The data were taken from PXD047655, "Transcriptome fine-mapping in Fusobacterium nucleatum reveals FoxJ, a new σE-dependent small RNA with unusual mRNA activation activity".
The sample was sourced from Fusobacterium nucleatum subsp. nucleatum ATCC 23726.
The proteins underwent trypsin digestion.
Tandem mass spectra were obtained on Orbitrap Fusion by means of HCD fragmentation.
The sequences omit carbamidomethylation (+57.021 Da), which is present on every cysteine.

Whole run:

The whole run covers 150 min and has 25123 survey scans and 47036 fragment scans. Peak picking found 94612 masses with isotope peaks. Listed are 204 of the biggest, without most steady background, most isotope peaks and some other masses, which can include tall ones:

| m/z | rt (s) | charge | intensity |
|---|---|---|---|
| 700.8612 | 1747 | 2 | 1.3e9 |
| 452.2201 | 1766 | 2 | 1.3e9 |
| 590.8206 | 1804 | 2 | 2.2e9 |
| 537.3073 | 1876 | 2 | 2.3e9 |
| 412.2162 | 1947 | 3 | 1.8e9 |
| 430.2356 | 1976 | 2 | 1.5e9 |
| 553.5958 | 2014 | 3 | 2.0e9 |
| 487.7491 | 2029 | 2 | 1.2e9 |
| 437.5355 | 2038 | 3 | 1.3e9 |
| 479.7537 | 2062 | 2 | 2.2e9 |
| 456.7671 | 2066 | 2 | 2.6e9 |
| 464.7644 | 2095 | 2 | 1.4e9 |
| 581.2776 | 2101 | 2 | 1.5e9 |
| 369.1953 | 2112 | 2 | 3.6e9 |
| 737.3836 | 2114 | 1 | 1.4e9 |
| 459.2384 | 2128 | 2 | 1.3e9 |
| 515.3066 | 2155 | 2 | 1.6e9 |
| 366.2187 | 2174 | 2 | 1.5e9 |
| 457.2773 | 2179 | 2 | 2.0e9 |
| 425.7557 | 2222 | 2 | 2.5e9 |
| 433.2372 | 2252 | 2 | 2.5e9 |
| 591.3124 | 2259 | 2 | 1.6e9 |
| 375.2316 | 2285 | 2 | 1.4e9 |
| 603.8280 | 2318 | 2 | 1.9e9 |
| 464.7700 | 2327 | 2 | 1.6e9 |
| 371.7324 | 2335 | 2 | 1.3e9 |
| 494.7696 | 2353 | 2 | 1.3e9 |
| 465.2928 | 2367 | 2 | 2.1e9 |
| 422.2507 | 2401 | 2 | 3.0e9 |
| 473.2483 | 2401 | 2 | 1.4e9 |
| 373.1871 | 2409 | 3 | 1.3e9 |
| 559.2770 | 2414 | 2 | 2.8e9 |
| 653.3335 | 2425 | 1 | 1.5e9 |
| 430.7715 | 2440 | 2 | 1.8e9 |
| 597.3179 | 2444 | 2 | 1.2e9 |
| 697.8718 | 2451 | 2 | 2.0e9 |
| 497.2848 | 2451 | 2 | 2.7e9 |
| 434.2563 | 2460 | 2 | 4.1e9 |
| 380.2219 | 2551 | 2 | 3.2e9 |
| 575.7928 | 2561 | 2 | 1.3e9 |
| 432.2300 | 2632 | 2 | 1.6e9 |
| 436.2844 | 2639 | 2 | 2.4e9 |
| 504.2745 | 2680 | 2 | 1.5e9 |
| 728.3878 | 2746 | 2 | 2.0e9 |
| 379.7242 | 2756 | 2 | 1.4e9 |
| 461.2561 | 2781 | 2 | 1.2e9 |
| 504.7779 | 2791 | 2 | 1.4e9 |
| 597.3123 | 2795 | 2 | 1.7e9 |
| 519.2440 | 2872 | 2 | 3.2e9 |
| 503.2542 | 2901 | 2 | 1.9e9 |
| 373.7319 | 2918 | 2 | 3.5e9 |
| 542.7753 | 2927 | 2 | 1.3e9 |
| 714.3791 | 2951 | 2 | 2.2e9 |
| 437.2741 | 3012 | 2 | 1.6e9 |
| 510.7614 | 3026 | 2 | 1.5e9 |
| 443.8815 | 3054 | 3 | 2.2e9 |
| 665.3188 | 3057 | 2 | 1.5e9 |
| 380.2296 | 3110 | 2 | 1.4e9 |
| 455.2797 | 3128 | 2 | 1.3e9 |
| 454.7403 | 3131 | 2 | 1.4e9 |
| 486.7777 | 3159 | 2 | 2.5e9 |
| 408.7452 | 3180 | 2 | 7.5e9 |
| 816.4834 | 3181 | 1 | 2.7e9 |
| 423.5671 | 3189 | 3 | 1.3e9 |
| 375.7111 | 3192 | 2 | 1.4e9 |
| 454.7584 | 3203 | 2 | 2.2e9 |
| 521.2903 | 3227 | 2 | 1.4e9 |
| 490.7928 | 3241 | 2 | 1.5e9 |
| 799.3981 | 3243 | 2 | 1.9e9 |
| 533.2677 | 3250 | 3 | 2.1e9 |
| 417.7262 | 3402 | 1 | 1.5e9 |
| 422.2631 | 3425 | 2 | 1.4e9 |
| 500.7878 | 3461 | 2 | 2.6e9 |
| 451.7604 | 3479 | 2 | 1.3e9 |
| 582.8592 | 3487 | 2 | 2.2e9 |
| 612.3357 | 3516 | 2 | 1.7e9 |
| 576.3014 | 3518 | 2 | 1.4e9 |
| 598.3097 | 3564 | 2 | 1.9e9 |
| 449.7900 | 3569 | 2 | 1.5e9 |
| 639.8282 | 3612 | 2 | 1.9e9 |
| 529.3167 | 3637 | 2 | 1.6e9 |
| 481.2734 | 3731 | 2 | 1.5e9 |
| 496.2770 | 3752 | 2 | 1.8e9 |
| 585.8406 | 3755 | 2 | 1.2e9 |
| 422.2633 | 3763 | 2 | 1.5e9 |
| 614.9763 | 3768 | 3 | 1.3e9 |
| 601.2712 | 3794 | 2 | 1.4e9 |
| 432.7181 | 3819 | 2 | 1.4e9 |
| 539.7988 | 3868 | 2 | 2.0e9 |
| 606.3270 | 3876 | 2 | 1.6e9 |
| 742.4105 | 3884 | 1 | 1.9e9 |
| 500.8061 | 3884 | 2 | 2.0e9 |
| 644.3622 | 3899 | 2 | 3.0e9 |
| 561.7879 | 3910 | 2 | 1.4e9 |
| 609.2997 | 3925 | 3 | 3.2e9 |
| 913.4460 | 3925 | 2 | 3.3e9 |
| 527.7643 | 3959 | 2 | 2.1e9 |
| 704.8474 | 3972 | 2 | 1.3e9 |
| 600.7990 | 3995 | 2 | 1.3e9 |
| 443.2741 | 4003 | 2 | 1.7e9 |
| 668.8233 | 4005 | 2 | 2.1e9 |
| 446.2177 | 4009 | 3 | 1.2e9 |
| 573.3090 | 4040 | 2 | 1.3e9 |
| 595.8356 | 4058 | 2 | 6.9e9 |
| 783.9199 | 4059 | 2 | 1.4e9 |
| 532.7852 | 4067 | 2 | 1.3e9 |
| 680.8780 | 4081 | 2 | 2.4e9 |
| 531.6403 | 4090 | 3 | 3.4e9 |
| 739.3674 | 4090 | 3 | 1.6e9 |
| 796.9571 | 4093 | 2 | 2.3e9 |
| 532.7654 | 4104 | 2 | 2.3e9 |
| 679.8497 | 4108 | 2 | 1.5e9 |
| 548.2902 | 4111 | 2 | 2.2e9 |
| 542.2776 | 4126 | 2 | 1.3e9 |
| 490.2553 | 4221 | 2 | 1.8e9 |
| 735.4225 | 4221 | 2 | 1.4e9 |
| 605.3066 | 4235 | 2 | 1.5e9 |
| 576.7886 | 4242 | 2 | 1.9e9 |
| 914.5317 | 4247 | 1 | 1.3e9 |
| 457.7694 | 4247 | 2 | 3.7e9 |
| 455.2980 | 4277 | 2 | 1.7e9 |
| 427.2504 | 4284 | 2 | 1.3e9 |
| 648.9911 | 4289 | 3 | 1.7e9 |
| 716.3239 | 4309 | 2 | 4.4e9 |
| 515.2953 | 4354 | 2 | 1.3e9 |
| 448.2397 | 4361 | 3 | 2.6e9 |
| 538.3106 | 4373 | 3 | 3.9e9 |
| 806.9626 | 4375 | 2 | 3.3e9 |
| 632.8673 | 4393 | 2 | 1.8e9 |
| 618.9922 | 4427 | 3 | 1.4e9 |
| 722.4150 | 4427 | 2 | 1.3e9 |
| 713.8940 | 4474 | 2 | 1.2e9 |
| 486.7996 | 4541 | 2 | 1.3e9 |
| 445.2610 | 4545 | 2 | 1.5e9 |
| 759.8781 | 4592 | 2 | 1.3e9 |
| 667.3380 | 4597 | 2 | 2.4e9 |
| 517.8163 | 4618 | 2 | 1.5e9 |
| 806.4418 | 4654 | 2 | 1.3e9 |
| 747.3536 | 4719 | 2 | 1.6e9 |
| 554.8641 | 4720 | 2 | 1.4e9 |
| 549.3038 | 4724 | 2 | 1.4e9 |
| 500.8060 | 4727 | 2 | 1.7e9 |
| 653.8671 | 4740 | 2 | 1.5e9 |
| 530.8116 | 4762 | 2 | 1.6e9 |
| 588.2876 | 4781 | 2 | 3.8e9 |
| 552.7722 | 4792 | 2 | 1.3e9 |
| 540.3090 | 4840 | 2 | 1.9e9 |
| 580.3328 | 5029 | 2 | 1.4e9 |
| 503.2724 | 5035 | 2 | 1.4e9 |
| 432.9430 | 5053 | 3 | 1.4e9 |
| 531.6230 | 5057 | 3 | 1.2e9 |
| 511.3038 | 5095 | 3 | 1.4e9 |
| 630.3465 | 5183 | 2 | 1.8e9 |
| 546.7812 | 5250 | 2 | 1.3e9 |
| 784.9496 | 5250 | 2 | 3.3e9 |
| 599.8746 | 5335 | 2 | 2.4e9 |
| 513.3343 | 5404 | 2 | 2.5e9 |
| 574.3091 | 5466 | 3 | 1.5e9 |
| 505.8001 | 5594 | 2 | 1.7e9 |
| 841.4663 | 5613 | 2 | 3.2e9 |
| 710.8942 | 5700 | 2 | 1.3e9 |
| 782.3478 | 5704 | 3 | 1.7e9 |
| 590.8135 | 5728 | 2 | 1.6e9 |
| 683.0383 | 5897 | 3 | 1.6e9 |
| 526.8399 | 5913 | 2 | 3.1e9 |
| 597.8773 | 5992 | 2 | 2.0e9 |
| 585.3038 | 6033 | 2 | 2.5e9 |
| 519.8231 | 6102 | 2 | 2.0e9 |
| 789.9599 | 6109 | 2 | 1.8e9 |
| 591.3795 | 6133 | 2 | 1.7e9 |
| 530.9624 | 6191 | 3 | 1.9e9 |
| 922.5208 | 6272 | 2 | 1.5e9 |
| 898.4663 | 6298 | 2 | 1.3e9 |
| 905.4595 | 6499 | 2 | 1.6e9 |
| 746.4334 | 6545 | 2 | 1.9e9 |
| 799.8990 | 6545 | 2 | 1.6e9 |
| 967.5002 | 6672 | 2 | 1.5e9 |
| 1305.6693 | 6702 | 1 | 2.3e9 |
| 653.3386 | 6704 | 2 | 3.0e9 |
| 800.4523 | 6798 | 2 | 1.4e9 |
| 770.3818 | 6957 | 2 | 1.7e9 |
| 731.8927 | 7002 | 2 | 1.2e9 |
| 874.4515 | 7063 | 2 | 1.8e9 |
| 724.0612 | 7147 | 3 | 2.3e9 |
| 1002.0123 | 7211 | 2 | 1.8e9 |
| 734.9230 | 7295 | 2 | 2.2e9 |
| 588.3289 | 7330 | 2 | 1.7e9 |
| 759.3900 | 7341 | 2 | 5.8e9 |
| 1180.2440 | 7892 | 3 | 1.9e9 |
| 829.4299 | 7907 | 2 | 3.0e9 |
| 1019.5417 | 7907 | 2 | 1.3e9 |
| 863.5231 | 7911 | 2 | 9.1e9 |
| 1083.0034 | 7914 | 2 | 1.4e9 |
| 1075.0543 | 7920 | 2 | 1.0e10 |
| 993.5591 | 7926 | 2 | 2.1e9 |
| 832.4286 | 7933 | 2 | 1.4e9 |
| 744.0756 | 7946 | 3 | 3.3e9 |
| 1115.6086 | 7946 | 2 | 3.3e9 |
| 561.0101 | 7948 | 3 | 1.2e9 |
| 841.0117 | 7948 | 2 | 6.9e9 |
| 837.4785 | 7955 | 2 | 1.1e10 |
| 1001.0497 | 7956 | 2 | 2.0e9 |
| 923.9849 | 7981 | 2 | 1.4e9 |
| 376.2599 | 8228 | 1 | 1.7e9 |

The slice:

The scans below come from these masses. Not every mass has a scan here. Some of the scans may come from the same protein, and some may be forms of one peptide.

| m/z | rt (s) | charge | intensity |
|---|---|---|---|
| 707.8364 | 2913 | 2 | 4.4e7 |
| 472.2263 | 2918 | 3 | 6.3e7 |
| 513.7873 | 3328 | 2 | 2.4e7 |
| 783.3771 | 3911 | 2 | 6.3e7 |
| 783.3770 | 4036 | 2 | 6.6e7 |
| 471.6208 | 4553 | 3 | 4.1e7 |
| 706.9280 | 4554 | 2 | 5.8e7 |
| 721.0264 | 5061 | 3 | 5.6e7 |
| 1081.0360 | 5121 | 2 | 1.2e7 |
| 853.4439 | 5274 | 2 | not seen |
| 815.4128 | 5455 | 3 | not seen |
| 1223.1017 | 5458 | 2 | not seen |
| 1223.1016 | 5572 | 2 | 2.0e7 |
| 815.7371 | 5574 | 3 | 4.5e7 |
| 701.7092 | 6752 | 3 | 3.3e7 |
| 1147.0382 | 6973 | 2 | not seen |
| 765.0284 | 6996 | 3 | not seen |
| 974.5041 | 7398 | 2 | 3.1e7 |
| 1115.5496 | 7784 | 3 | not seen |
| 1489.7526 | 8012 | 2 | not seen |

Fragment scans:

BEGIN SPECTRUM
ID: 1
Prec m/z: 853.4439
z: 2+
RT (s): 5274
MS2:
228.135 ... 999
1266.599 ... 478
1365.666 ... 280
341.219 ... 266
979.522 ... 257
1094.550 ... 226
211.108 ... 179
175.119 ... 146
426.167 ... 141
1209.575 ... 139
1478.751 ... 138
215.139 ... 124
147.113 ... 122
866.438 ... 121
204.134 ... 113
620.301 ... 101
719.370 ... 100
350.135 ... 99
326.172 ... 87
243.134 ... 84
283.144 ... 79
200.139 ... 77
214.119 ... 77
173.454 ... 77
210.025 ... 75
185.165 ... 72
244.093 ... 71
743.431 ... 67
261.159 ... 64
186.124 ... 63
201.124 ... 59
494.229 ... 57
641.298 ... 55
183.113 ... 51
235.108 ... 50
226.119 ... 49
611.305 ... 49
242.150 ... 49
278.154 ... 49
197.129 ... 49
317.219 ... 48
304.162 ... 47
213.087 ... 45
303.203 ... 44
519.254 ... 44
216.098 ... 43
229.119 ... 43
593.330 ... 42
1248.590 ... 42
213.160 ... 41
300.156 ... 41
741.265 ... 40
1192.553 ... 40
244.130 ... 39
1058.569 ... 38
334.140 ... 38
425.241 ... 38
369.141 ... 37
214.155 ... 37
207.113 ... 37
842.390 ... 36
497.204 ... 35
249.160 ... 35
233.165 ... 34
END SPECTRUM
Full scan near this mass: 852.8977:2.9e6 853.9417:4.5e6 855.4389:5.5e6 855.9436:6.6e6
What it could be:
- VQIVGDDLFVTNTER (confidence 0.99)
Source protein: Enolase (eno, Q8RI55)
Peak labels: b2 at 228.135 | y11 at 1266.599 | y12 at 1365.666 | b3 at 341.219 | y8 at 979.522 | y9 at 1094.550 | b2-17 at 211.108 | y1 at 175.119 | y10 at 1209.575 | y13 at 1478.751 | y7 at 866.438 | y5 at 620.301 | y6 at 719.370 | a2 at 200.139 | int IV-28 at 185.165 | int LF at 261.159 | int VT at 201.124 | int VT-18 at 183.113 | int QI at 242.150 | y2 at 304.162 | y4 at 519.254 | int TN at 216.098 | int DL at 229.119 | y11-18 at 1248.590 | int IV at 213.160 | y10-17 at 1192.553 | int QI-28 at 214.155 | int LF-28 at 233.165

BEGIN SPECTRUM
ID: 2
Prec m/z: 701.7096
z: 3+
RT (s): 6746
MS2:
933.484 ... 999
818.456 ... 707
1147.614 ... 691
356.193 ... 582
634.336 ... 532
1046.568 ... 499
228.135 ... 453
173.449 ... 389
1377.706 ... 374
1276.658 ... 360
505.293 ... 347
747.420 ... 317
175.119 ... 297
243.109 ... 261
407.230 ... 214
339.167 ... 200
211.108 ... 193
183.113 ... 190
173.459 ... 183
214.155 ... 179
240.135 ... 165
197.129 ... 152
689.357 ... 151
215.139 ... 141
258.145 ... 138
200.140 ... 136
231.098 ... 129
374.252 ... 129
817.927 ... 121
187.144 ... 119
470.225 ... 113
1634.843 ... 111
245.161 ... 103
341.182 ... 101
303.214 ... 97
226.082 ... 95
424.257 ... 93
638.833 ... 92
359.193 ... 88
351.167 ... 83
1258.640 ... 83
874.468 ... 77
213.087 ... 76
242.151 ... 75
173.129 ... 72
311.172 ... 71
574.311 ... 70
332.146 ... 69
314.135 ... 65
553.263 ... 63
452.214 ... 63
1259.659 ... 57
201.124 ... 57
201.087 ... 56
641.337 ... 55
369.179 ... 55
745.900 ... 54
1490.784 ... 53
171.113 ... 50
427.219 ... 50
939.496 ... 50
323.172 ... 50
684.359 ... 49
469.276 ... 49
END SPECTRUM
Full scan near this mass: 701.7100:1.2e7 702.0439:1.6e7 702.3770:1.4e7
What it could be:
- LNQIGSLTETLDAIEMAKR (confidence 0.99)
Source protein: Enolase (eno, Q8RI55)
Peak labels: y8 at 933.484 | y7 at 818.456 | y10 at 1147.614 | b3 at 356.193 | y5 at 634.336 | y9 at 1046.568 | b2 at 228.135 | y12 at 1377.706 | y11 at 1276.658 | y4 at 505.293 | y6 at 747.420 | y1 at 175.119 | int NQ at 243.109 | b3-17 at 339.167 | b2-17 at 211.108 | int SL-18 at 183.113 | int QI-28 at 214.155 | int IGS-18 at 240.135 | int LT-18 at 197.129 | y12(2+) at 689.357 | int LT at 215.139 | int IGS at 258.145 | a2 at 200.140 | int TE at 231.098 | y3 at 374.252 | y15(2+) at 817.927 | int LT-28 at 187.144 | y15 at 1634.843 | y2 at 303.214 | y11(2+) at 638.833 | int GSLT at 359.193 | y11-18 at 1258.640 | y16(2+) at 874.468 | int TE-18 at 213.087 | int QI at 242.151 | int SL-28 at 173.129 | y10(2+) at 574.311 | int TET at 332.146 | int TET-18 at 314.135 | int SL at 201.124 | y13(2+) at 745.900 | y13 at 1490.784 | int IG at 171.113 | b4 at 469.276

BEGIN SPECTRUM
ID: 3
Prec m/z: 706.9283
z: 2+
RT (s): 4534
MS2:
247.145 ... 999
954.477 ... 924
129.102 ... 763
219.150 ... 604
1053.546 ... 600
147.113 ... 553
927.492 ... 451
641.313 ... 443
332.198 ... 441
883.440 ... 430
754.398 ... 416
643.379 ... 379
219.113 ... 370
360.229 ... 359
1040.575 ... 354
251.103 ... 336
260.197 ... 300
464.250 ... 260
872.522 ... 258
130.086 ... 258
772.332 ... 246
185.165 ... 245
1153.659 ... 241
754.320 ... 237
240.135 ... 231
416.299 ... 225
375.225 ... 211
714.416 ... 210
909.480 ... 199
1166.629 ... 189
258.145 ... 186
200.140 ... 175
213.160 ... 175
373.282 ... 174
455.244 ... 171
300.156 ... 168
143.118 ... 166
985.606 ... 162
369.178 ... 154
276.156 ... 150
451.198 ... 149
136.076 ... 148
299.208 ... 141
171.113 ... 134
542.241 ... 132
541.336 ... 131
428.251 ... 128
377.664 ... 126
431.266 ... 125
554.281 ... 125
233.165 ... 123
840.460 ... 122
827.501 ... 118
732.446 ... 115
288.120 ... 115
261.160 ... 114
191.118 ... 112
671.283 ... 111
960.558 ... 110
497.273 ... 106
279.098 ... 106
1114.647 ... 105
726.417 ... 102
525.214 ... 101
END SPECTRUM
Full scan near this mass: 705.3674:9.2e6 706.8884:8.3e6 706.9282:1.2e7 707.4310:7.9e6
What it could be:
- KGIELGAGNSILIK (confidence 0.99)
Source protein: Enolase (eno, Q8RI55)
Peak labels: y1-18 at 129.102 | y1 at 147.113 | b10 at 927.492 | b11 at 1040.575 | y2 at 260.197 | b10(2+) at 464.250 | y9 at 872.522 | y1-17 at 130.086 | b12 at 1153.659 | b10-18 at 909.480 | y3 at 373.282 | b10-18(2+) at 455.244 | int GIE at 300.156 | y10 at 985.606 | b3 at 299.208 | b5 at 541.336 | b4 at 428.251 | b9 at 840.460 | y11 at 1114.647 | b8 at 726.417
Probably co-isolated: VFIVAEISANHGR, 2+, precursor 706.89. Ions: b2 at 247.145 | b3 at 360.229 | y5 at 554.281 | y6 at 641.313 | y7 at 754.398 | y8 at 883.440 | y9 at 954.477 | y10 at 1053.546 | y11 at 1166.629

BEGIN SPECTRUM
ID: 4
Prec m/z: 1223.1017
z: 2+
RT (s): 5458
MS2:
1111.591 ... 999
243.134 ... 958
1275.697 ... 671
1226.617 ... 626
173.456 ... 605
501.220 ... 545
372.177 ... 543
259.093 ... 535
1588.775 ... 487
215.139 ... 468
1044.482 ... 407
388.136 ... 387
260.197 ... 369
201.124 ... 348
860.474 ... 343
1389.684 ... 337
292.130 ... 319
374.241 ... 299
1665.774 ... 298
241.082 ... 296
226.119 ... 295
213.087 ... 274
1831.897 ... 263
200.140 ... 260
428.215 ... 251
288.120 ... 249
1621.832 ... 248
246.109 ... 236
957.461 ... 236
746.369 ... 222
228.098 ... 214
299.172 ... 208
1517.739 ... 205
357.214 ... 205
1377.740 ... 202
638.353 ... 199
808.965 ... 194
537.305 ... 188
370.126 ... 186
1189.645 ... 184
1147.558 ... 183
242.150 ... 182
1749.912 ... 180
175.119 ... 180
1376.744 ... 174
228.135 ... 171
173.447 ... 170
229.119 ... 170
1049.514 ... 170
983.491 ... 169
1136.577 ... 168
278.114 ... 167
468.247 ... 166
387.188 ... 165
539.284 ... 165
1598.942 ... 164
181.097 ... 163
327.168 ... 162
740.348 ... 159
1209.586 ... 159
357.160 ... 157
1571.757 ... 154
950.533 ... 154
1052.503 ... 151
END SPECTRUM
What it could be:
- IEEELGSVAQYN(+0.98)GRDVFYNIK (confidence 0.99)
Source protein: Enolase (eno, Q8RI55)
Peak labels: y9 at 1111.591 | b2 at 243.134 | y10 at 1226.617 | b4 at 501.220 | b3 at 372.177 | y13 at 1588.775 | a2 at 215.139 | int EEE at 388.136 | y2 at 260.197 | y11 at 1389.684 | y3 at 374.241 | y16 at 1831.897 | int VAQ at 299.172 | y12 at 1517.739 | y3-17 at 357.214 | y4 at 537.305 | int EEE-18 at 370.126 | int ELGS at 387.188 | b7-18 at 740.348 | y10-17 at 1209.586 | y13-17 at 1571.757

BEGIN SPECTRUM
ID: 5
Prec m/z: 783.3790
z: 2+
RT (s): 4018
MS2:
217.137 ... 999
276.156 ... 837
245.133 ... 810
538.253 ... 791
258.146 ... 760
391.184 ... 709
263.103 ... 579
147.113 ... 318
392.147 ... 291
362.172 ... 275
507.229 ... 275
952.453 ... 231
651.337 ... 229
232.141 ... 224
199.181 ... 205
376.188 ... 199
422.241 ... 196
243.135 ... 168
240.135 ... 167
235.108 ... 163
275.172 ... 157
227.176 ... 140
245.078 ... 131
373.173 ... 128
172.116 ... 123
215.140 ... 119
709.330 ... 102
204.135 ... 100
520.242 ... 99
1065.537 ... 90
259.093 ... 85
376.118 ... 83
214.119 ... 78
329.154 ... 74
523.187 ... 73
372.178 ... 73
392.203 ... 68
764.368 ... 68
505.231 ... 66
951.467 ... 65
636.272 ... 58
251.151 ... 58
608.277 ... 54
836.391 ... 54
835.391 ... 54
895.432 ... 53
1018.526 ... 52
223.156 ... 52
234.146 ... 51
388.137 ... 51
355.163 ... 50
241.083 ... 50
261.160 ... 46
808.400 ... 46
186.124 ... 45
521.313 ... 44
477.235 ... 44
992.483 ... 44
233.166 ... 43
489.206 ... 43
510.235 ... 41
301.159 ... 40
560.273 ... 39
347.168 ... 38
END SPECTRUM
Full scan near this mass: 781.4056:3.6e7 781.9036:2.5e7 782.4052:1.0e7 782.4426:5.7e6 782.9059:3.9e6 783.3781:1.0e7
Against scan 4, the neutral mass is about 879.45 Da lighter. Recurring here: scan 4's b2 and b3. Shifted by that mass: scan 4's y9 to 232.141 (y2 here), y10 to 347.168 (y3 here), y11 to 510.235 (y4 here), y13 to 709.330 (y6 here), y16 to 952.453 (y9 here).
What it could be:
- IEEELGSVAQYN(+0.98)GR (confidence 0.90)
Source protein: Enolase (eno, Q8RI55)
Peak labels: y9 at 952.453 | y2 at 232.141 | b2 at 243.135 | a2 at 215.140 | y6 at 709.330 | y10 at 1065.537 | b3 at 372.178 | y8 at 895.432 | y7 at 808.400 | y4 at 510.235 | y3 at 347.168

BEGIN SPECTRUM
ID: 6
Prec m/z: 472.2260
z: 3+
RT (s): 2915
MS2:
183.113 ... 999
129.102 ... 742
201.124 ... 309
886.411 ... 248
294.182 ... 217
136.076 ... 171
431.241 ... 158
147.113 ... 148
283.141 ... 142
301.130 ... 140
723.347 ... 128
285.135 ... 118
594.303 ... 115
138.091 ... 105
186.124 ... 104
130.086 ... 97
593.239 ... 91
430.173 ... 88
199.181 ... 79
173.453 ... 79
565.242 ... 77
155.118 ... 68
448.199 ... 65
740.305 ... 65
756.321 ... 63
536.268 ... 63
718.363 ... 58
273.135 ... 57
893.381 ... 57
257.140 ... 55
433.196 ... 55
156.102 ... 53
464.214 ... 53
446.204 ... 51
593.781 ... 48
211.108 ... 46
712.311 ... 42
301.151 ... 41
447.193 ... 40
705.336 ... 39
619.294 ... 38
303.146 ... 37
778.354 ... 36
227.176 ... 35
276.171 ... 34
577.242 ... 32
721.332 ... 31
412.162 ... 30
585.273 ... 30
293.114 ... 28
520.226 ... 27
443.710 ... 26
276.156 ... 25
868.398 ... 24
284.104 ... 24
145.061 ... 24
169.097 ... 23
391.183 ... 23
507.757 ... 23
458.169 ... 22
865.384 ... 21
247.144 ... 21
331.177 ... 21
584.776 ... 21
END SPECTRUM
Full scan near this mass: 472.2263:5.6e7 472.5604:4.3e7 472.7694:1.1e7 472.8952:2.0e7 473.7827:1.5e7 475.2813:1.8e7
What it could be:
- EVN(+0.98)GKYEYHFK (confidence 0.99)
Source protein: Enolase (eno, Q8RI55)
Peak labels: y1-18 at 129.102 | a2 at 201.124 | y6 at 886.411 | y2 at 294.182 | imm(Y) at 136.076 | y3 at 431.241 | y1 at 147.113 | y5 at 723.347 | y4 at 594.303 | y1-17 at 130.086 | int YEYH at 593.239 | int EYH at 430.173 | int YHF at 448.199 | y8(2+) at 536.268 | int N(+0.98)GKY at 464.214 | y9(2+) at 593.781 | b2-18 at 211.108 | int N(+0.98)GK at 301.151 | y5-18 at 705.336 | y2-18 at 276.171 | int EYHF at 577.242 | int EYH-18 at 412.162 | y9-17(2+) at 585.273 | y6(2+) at 443.710 | y6-18 at 868.398 | y7(2+) at 507.757 | y9-18(2+) at 584.776

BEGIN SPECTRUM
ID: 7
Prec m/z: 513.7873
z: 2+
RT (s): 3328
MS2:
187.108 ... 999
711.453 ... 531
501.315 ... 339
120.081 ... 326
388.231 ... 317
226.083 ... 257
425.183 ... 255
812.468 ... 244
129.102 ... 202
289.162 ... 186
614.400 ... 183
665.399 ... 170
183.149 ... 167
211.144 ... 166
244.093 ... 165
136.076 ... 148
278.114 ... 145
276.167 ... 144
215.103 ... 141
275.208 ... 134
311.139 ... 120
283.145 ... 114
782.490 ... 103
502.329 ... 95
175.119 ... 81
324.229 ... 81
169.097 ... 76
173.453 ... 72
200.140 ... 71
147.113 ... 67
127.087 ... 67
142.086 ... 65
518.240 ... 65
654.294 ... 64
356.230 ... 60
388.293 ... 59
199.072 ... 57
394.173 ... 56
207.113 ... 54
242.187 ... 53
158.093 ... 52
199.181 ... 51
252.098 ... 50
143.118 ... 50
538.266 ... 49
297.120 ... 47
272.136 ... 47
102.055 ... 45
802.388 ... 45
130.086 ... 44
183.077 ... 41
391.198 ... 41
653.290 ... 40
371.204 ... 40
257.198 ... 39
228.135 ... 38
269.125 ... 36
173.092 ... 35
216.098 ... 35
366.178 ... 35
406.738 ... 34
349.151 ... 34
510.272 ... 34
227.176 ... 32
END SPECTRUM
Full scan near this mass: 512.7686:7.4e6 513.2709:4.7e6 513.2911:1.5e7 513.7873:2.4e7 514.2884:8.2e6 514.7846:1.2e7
What it could be:
- DVFYNIKK (confidence 0.99)
Source protein: Enolase (eno, Q8RI55)
Peak labels: a2 at 187.108 | imm(F) at 120.081 | int FYN at 425.183 | y6 at 812.468 | y1-18 at 129.102 | y5 at 665.399 | imm(Y) at 136.076 | b2 at 215.103 | y2 at 275.208 | y1 at 147.113 | int NIK at 356.230 | y3 at 388.293 | int FYNI at 538.266 | y1-17 at 130.086 | int YNI at 391.198 | y2-18 at 257.198 | y6(2+) at 406.738
Probably co-isolated: ENAPIIVGGR, 2+, precursor 513.29. Ions: y1 at 175.119 | b2 at 244.093 | y3 at 289.162 | y4 at 388.231 | y5 at 501.315 | y6 at 614.400 | y7 at 711.453 | y8 at 782.490

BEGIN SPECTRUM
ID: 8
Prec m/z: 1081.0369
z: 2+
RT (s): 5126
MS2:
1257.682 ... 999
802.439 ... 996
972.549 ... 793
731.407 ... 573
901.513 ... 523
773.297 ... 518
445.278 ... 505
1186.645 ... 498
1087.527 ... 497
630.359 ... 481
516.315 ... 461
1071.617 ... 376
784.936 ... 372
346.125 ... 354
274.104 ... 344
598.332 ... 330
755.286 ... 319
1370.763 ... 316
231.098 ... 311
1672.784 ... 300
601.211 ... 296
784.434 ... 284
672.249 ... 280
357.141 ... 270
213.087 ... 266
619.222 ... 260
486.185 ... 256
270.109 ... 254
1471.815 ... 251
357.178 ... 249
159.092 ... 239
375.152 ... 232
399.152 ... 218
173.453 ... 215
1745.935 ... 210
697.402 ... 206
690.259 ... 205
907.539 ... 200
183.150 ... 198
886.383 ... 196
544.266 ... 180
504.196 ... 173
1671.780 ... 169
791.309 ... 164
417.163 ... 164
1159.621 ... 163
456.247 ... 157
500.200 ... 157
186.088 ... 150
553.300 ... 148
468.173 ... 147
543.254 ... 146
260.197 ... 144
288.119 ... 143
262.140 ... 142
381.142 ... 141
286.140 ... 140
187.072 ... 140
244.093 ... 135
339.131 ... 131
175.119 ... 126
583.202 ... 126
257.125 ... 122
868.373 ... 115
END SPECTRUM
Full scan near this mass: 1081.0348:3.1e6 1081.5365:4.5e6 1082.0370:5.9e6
What it could be:
- SGETEDATIADVAVATNAGQIK (confidence 0.99)
Source protein: Enolase (eno, Q8RI55)
Peak labels: y13 at 1257.682 | y8 at 802.439 | y10 at 972.549 | y7 at 731.407 | y9 at 901.513 | b8-18 at 773.297 | y4 at 445.278 | y12 at 1186.645 | y6 at 630.359 | y5 at 516.315 | y11 at 1071.617 | int TED at 346.125 | b3 at 274.104 | y14 at 1370.763 | int ET at 231.098 | b6-18 at 601.211 | y8-18 at 784.434 | b7-18 at 672.249 | b4-18 at 357.141 | int ET-18 at 213.087 | b6 at 619.222 | b5-18 at 486.185 | int GET-18 at 270.109 | y15 at 1471.815 | int ADVA at 357.178 | b4 at 375.152 | b7 at 690.259 | b9-18 at 886.383 | b5 at 504.196 | b8 at 791.309 | int GETE at 417.163 | int NA at 186.088 | y2 at 260.197 | int GET at 288.119 | int ADV at 286.140 | int GE at 187.072 | int AGQ at 257.125

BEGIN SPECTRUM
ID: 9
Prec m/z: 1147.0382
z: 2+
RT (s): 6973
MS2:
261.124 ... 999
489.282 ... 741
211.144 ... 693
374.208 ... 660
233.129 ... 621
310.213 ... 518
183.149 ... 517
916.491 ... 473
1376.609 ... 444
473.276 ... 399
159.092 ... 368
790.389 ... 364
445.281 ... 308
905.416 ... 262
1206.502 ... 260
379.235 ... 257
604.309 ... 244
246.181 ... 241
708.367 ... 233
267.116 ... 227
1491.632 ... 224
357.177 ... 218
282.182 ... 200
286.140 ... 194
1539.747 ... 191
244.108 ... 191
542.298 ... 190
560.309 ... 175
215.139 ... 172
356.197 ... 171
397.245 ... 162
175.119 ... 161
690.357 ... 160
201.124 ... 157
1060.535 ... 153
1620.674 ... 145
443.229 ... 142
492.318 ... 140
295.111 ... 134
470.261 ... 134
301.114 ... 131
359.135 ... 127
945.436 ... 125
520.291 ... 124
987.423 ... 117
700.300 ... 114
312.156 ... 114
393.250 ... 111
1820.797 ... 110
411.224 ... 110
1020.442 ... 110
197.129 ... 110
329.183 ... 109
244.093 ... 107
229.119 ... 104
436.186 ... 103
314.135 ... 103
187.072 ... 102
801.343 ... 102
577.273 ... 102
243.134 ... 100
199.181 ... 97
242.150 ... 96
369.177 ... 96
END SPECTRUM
What it could be:
- YPIVSIEDGLGEDDWDGWVK (confidence 0.99)
Source protein: Enolase (eno, Q8RI55)
Peak labels: b2 at 261.124 | y4 at 489.282 | int PI at 211.144 | b3 at 374.208 | a2 at 233.129 | int PIV at 310.213 | int PI-28 at 183.149 | y12 at 1376.609 | b4 at 473.276 | imm(W) at 159.092 | y6 at 790.389 | a4 at 445.281 | y7 at 905.416 | y10 at 1206.502 | y5 at 604.309 | y2 at 246.181 | y13 at 1491.632 | int GLGE at 357.177 | int DGL at 286.140 | int GW at 244.108 | b5-18 at 542.298 | b5 at 560.309 | int IE-28 at 215.139 | b3-18 at 356.197 | int PIVS at 397.245 | int SI at 201.124 | y14 at 1620.674 | int WDG at 359.135 | y16 at 1820.797 | y8 at 1020.442 | int GE at 187.072 | int IE at 243.134

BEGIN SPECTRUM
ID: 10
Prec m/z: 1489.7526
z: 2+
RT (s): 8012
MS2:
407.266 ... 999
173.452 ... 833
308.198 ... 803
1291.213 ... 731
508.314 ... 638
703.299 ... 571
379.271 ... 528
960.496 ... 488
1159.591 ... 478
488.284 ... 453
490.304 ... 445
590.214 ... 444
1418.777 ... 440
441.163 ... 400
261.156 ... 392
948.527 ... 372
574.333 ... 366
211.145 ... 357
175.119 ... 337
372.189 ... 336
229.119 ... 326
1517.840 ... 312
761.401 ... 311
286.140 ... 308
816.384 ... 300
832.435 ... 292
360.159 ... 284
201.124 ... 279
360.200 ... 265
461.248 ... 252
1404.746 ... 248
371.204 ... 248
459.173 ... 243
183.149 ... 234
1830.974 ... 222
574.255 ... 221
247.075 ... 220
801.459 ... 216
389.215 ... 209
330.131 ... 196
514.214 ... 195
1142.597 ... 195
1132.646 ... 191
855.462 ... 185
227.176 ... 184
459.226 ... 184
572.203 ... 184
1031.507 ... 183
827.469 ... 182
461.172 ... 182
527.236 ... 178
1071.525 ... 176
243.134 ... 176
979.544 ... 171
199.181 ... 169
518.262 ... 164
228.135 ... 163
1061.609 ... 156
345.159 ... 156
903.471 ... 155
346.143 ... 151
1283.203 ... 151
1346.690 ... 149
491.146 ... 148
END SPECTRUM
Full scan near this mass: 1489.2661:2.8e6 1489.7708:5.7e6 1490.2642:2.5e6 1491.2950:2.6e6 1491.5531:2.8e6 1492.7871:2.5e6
What it could be: unassigned

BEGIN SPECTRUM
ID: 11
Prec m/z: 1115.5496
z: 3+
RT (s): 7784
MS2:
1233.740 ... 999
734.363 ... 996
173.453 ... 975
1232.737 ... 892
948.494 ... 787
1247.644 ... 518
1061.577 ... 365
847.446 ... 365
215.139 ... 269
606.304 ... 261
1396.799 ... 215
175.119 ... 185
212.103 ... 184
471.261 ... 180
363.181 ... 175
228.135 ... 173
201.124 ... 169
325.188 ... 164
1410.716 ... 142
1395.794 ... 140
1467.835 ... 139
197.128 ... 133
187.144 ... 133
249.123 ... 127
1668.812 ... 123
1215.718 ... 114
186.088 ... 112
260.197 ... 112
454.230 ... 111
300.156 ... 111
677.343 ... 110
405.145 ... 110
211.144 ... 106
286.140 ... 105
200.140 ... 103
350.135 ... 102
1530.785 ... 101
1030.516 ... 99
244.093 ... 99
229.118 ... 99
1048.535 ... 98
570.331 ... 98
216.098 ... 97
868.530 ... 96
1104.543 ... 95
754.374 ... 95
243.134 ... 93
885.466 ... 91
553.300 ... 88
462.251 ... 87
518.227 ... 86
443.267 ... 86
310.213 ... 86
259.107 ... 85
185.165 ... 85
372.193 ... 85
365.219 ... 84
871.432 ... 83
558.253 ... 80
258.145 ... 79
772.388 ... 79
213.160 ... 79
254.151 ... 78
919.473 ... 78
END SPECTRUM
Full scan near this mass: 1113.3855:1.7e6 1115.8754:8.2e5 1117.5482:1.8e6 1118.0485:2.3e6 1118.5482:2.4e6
What it could be: unknown

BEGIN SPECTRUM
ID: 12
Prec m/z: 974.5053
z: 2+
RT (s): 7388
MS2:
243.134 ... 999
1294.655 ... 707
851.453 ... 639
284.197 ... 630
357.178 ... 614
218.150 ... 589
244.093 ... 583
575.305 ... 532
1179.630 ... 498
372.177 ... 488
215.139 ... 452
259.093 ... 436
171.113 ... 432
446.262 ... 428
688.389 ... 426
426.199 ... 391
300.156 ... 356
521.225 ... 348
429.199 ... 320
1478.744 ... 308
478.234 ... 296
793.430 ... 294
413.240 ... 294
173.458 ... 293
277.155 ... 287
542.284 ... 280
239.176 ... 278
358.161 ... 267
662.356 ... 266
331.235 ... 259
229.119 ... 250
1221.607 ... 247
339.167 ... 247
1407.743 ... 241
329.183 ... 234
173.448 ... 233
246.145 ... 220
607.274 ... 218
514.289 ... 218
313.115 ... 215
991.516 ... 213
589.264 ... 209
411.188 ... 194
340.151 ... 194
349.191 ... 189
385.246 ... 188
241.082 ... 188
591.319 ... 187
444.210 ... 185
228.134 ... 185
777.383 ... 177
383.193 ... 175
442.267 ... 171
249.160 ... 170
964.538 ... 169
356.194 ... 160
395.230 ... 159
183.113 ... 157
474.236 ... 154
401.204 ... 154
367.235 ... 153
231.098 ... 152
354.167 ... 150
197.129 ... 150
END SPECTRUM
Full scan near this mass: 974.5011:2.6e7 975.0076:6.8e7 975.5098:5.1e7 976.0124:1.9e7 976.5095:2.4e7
What it could be:
- LN(+0.98)QIGSLTETLDAIEMAK (confidence 0.90)
- LNQ(+0.98)IGSLTETLDAIEMAK (confidence 0.05)
The site of the modification is ambiguous.
Source protein: Enolase (eno, Q8RI55)
Peak labels for the leading candidate: b3 at 357.178 | y2 at 218.150 | int LDA at 300.156 | int DAIE at 429.199 | y14 at 1478.744 | y4 at 478.234 | int LDAI at 413.240 | y6 at 662.356 | b2 at 229.119 | y11 at 1221.607 | b3-18 at 339.167 | a3 at 329.183 | y9 at 991.516 | b3-17 at 340.151 | y3 at 349.191 | y5 at 591.319 | y7 at 777.383 | int TLDA at 401.204

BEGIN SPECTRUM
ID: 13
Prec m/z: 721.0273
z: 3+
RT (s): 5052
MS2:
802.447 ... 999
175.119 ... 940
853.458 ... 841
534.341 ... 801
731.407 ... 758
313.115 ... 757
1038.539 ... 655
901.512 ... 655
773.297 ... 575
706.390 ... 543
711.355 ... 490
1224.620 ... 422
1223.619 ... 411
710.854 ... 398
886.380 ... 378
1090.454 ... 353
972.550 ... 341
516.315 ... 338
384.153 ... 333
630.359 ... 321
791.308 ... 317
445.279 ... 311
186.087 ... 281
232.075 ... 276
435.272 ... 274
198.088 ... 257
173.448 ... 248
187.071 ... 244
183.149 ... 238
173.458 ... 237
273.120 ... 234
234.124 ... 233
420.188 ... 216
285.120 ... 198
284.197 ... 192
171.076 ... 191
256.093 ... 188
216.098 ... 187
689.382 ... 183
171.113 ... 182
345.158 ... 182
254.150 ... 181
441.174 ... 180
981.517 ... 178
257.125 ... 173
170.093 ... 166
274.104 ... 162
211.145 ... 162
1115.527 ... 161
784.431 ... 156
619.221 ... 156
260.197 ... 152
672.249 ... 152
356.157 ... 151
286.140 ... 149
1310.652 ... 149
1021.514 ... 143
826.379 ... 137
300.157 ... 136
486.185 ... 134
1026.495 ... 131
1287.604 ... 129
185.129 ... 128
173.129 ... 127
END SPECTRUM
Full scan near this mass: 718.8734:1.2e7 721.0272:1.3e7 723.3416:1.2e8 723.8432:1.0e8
Same neutral mass as scan 8, in a different charge state. Shared peaks include that scan's y2, y4, y5, y6, y7, y8, y9 and y10.
What it could be:
- SGETEDATIADVAVATNAGQIK (confidence 0.99)
Source protein: Enolase (eno, Q8RI55)
Peak labels: y8 at 802.447 | y7 at 731.407 | y9 at 901.512 | b8-18 at 773.297 | b9-18 at 886.380 | b11 at 1090.454 | y10 at 972.550 | y5 at 516.315 | y6 at 630.359 | b8 at 791.308 | y4 at 445.279 | b3-18 at 256.093 | int AGQ at 257.125 | b3 at 274.104 | y8-18 at 784.431 | b6 at 619.221 | y2 at 260.197 | b7-18 at 672.249 | int ADV at 286.140 | int IAD at 300.157 | b5-18 at 486.185
Probably co-isolated: QSGGAGQFGDVFIR, 2+, precursor 719.86. Ions: y1 at 175.119 | b2 at 216.098 | b3 at 273.120 | y3 at 435.272 | y4 at 534.341 | y6 at 706.390 | y7 at 853.458 | y8 at 981.517 | y9 at 1038.539 | y12 at 1223.619 | y13 at 1310.652

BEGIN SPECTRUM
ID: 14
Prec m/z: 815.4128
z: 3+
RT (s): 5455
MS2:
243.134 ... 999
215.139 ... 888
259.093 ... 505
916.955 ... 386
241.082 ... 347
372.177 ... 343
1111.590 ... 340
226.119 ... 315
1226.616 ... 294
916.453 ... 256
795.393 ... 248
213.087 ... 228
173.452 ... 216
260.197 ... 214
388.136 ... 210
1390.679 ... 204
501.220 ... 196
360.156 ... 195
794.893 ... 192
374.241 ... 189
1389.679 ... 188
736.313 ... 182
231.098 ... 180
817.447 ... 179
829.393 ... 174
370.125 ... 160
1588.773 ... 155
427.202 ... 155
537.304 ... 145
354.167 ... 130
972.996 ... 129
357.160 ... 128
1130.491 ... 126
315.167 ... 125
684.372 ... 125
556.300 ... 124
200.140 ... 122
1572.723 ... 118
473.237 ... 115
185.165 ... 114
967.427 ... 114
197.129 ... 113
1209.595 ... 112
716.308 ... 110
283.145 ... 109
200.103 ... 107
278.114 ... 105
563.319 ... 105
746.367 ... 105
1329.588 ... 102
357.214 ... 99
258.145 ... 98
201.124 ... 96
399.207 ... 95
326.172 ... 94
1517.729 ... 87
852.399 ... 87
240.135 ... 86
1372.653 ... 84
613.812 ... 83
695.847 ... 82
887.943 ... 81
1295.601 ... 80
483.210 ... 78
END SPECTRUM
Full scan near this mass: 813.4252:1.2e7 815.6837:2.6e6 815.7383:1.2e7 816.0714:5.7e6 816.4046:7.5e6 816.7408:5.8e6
Against scan 4, the neutral mass is about 0.97 Da lighter. Shared peaks include scan 4's b2, b3, b4, y2, y3, y4 and y9.
What it could be:
- IEEELGSVAQYNGRDVFYNIK (confidence 0.90)
Source protein: Enolase (eno, Q8RI55)
Peak labels: b2 at 243.134 | a2 at 215.139 | b3 at 372.177 | y9 at 1111.590 | y2 at 260.197 | int EEE at 388.136 | b4 at 501.220 | y3 at 374.241 | int EEE-18 at 370.125 | y4 at 537.304 | b3-18 at 354.167 | int GSVA at 315.167 | y5 at 684.372 | y9(2+) at 556.300 | y3-17 at 357.214 | int LGS at 258.145 | int LGS-18 at 240.135 | b13-18 at 1372.653 | b4-18 at 483.210

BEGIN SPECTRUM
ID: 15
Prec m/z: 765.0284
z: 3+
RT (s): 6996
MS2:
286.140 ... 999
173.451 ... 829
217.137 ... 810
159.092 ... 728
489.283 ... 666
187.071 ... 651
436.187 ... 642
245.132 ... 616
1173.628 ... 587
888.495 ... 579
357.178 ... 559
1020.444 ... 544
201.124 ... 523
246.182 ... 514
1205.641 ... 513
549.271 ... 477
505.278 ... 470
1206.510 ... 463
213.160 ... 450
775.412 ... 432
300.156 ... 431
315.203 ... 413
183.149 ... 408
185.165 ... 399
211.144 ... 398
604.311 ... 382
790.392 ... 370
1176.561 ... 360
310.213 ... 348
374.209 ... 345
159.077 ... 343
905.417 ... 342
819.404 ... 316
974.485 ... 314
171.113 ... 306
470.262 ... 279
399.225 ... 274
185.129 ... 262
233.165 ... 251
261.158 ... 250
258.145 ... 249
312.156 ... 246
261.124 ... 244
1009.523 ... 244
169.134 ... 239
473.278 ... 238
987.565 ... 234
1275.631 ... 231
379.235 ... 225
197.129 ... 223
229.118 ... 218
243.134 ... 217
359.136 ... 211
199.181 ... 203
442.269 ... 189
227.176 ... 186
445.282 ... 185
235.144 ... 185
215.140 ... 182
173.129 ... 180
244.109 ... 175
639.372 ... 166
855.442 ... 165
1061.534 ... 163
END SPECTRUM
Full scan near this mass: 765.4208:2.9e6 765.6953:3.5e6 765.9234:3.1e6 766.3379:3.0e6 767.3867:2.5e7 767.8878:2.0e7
Same neutral mass as scan 9, at another charge and at about the same time. Recurring here: that scan's b4, y2, y4, y5, y6, y7, y8 and y10.
What it could be:
- YPIVSIEDGLGEDDWDGWVK (confidence 0.99)
Source protein: Enolase (eno, Q8RI55)
Peak labels: int DGL at 286.140 | imm(W) at 159.092 | y4 at 489.283 | int GLGE at 357.178 | y8 at 1020.444 | y2 at 246.182 | y10 at 1206.510 | int LGE at 300.156 | y5 at 604.311 | y6 at 790.392 | int PIV at 310.213 | b3 at 374.209 | y7 at 905.417 | b9 at 974.485 | b2 at 261.124 | b4 at 473.278 | int WDG at 359.136 | a4 at 445.282 | int PIVSIE at 639.372

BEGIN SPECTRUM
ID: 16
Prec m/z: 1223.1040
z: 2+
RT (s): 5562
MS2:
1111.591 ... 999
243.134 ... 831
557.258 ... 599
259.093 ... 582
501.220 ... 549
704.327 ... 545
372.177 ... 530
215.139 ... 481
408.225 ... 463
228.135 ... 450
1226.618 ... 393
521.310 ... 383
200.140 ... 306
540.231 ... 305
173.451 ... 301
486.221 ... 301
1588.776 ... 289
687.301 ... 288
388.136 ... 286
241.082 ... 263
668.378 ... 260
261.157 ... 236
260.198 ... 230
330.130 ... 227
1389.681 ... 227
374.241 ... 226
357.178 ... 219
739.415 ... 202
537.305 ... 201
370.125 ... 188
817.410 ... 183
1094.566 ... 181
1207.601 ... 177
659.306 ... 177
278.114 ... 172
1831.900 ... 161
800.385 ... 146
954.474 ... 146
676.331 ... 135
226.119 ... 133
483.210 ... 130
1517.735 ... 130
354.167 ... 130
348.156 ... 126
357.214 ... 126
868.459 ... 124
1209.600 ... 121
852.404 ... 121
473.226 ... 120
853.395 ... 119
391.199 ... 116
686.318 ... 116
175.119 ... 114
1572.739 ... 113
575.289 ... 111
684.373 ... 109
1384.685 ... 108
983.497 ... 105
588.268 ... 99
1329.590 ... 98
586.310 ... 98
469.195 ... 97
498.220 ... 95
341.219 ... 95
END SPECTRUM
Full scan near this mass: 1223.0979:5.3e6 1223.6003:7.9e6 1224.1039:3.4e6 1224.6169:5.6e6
The same precursor as scan 4, but 2 min later. The peaks in common include scan 4's y3, y4, y9, y10, y11, y12, y13 and y16.
What it could be:
- IEEELGSVAQYN(+0.98)GRDVFYNIK (confidence 0.99)
Source protein: Enolase (eno, Q8RI55)
Peak labels: y9 at 1111.591 | b2 at 243.134 | b4 at 501.220 | b3 at 372.177 | a2 at 215.139 | y10 at 1226.618 | y13 at 1588.776 | int EEE at 388.136 | y2 at 260.198 | y11 at 1389.681 | y3 at 374.241 | y4 at 537.305 | int EEE-18 at 370.125 | y9-17 at 1094.566 | y16 at 1831.900 | b4-18 at 483.210 | y12 at 1517.735 | b3-18 at 354.167 | y3-17 at 357.214 | y10-17 at 1209.600 | a4 at 473.226 | int YNI at 391.199 | y5 at 684.373

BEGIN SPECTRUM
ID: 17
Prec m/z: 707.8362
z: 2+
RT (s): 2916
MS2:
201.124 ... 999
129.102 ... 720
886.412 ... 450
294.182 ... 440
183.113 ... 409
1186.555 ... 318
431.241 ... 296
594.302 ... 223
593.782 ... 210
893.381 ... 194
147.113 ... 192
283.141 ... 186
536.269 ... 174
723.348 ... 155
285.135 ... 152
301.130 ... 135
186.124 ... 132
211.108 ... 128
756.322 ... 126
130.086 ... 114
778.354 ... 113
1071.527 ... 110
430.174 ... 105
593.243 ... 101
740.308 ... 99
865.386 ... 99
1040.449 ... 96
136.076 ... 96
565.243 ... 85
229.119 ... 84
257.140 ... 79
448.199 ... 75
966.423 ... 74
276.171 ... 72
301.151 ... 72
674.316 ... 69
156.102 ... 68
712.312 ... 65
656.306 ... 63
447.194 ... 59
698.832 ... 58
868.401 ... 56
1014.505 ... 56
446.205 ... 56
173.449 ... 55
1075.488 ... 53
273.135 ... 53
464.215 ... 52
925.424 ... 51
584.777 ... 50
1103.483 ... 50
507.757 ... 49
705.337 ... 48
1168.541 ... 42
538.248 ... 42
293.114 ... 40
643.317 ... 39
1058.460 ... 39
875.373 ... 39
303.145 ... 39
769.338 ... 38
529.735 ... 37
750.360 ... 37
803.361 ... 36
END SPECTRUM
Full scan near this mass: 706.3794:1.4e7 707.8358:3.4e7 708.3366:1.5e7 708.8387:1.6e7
The same neutral mass as scan 6, in a different charge state and at about the same time. Recurring here: scan 6's y2, y3, y4, y5, y6, y7(2+), y8(2+) and y9(2+).
What it could be:
- EVN(+0.98)GKYEYHFK (confidence 0.99)
Source protein: Enolase (eno, Q8RI55)
Peak labels: a2 at 201.124 | y1-18 at 129.102 | y6 at 886.412 | y2 at 294.182 | y9 at 1186.555 | y3 at 431.241 | y4 at 594.302 | y9(2+) at 593.782 | y1 at 147.113 | y8(2+) at 536.269 | y5 at 723.348 | int HF at 285.135 | int YH at 301.130 | int GK at 186.124 | b2-18 at 211.108 | y1-17 at 130.086 | y8 at 1071.527 | int EYH at 430.174 | imm(Y) at 136.076 | b2 at 229.119 | int HF-28 at 257.140 | int YHF at 448.199 | b8-18 at 966.423 | y2-18 at 276.171 | int N(+0.98)GK at 301.151 | b6-18 at 674.316 | prec-18(2+) at 698.832 | y6-18 at 868.401 | y7 at 1014.505 | int YH-28 at 273.135 | int N(+0.98)GKY at 464.215 | y9-18(2+) at 584.777 | b9-18 at 1103.483 | y7(2+) at 507.757 | y5-18 at 705.337 | y9-18 at 1168.541 | int YE at 293.114 | y10(2+) at 643.317 | b7-18 at 803.361

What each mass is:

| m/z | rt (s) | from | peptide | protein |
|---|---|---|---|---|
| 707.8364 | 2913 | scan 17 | EVN(+0.98)GKYEYHFK | eno |
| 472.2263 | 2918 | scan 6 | EVN(+0.98)GKYEYHFK | eno |
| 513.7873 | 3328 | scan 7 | DVFYNIKK | eno |
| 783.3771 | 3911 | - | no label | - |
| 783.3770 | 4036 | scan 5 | IEEELGSVAQYN(+0.98)GR | eno |
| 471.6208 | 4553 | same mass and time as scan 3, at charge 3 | KGIELGAGNSILIK | eno |
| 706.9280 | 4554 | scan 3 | KGIELGAGNSILIK | eno |
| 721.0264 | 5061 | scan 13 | SGETEDATIADVAVATNAGQIK | eno |
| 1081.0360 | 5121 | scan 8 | SGETEDATIADVAVATNAGQIK | eno |
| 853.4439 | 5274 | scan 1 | VQIVGDDLFVTNTER | eno |
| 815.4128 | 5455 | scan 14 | IEEELGSVAQYNGRDVFYNIK | eno |
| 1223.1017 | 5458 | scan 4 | IEEELGSVAQYN(+0.98)GRDVFYNIK | eno |
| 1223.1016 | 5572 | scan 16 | IEEELGSVAQYN(+0.98)GRDVFYNIK | eno |
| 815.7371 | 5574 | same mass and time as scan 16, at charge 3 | IEEELGSVAQYN(+0.98)GRDVFYNIK | eno |
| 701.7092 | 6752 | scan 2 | LNQIGSLTETLDAIEMAKR | eno |
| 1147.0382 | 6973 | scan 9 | YPIVSIEDGLGEDDWDGWVK | eno |
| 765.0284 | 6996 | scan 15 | YPIVSIEDGLGEDDWDGWVK | eno |
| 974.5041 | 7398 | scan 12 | LN(+0.98)QIGSLTETLDAIEMAK (site uncertain) | eno |
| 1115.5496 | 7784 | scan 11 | no label | - |
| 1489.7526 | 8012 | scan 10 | no label | - |

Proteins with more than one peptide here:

- Scans 1, 2, 3, 4, 5, 6, 7, 8, 9, 12, 13, 14, 15, 16 and 17: 10 peptides of Enolase (eno, Q8RI55). These scans cover residues 252-262, 285-304, 313-327, 330-362, 373-394 and 413-434 of its 434 residues.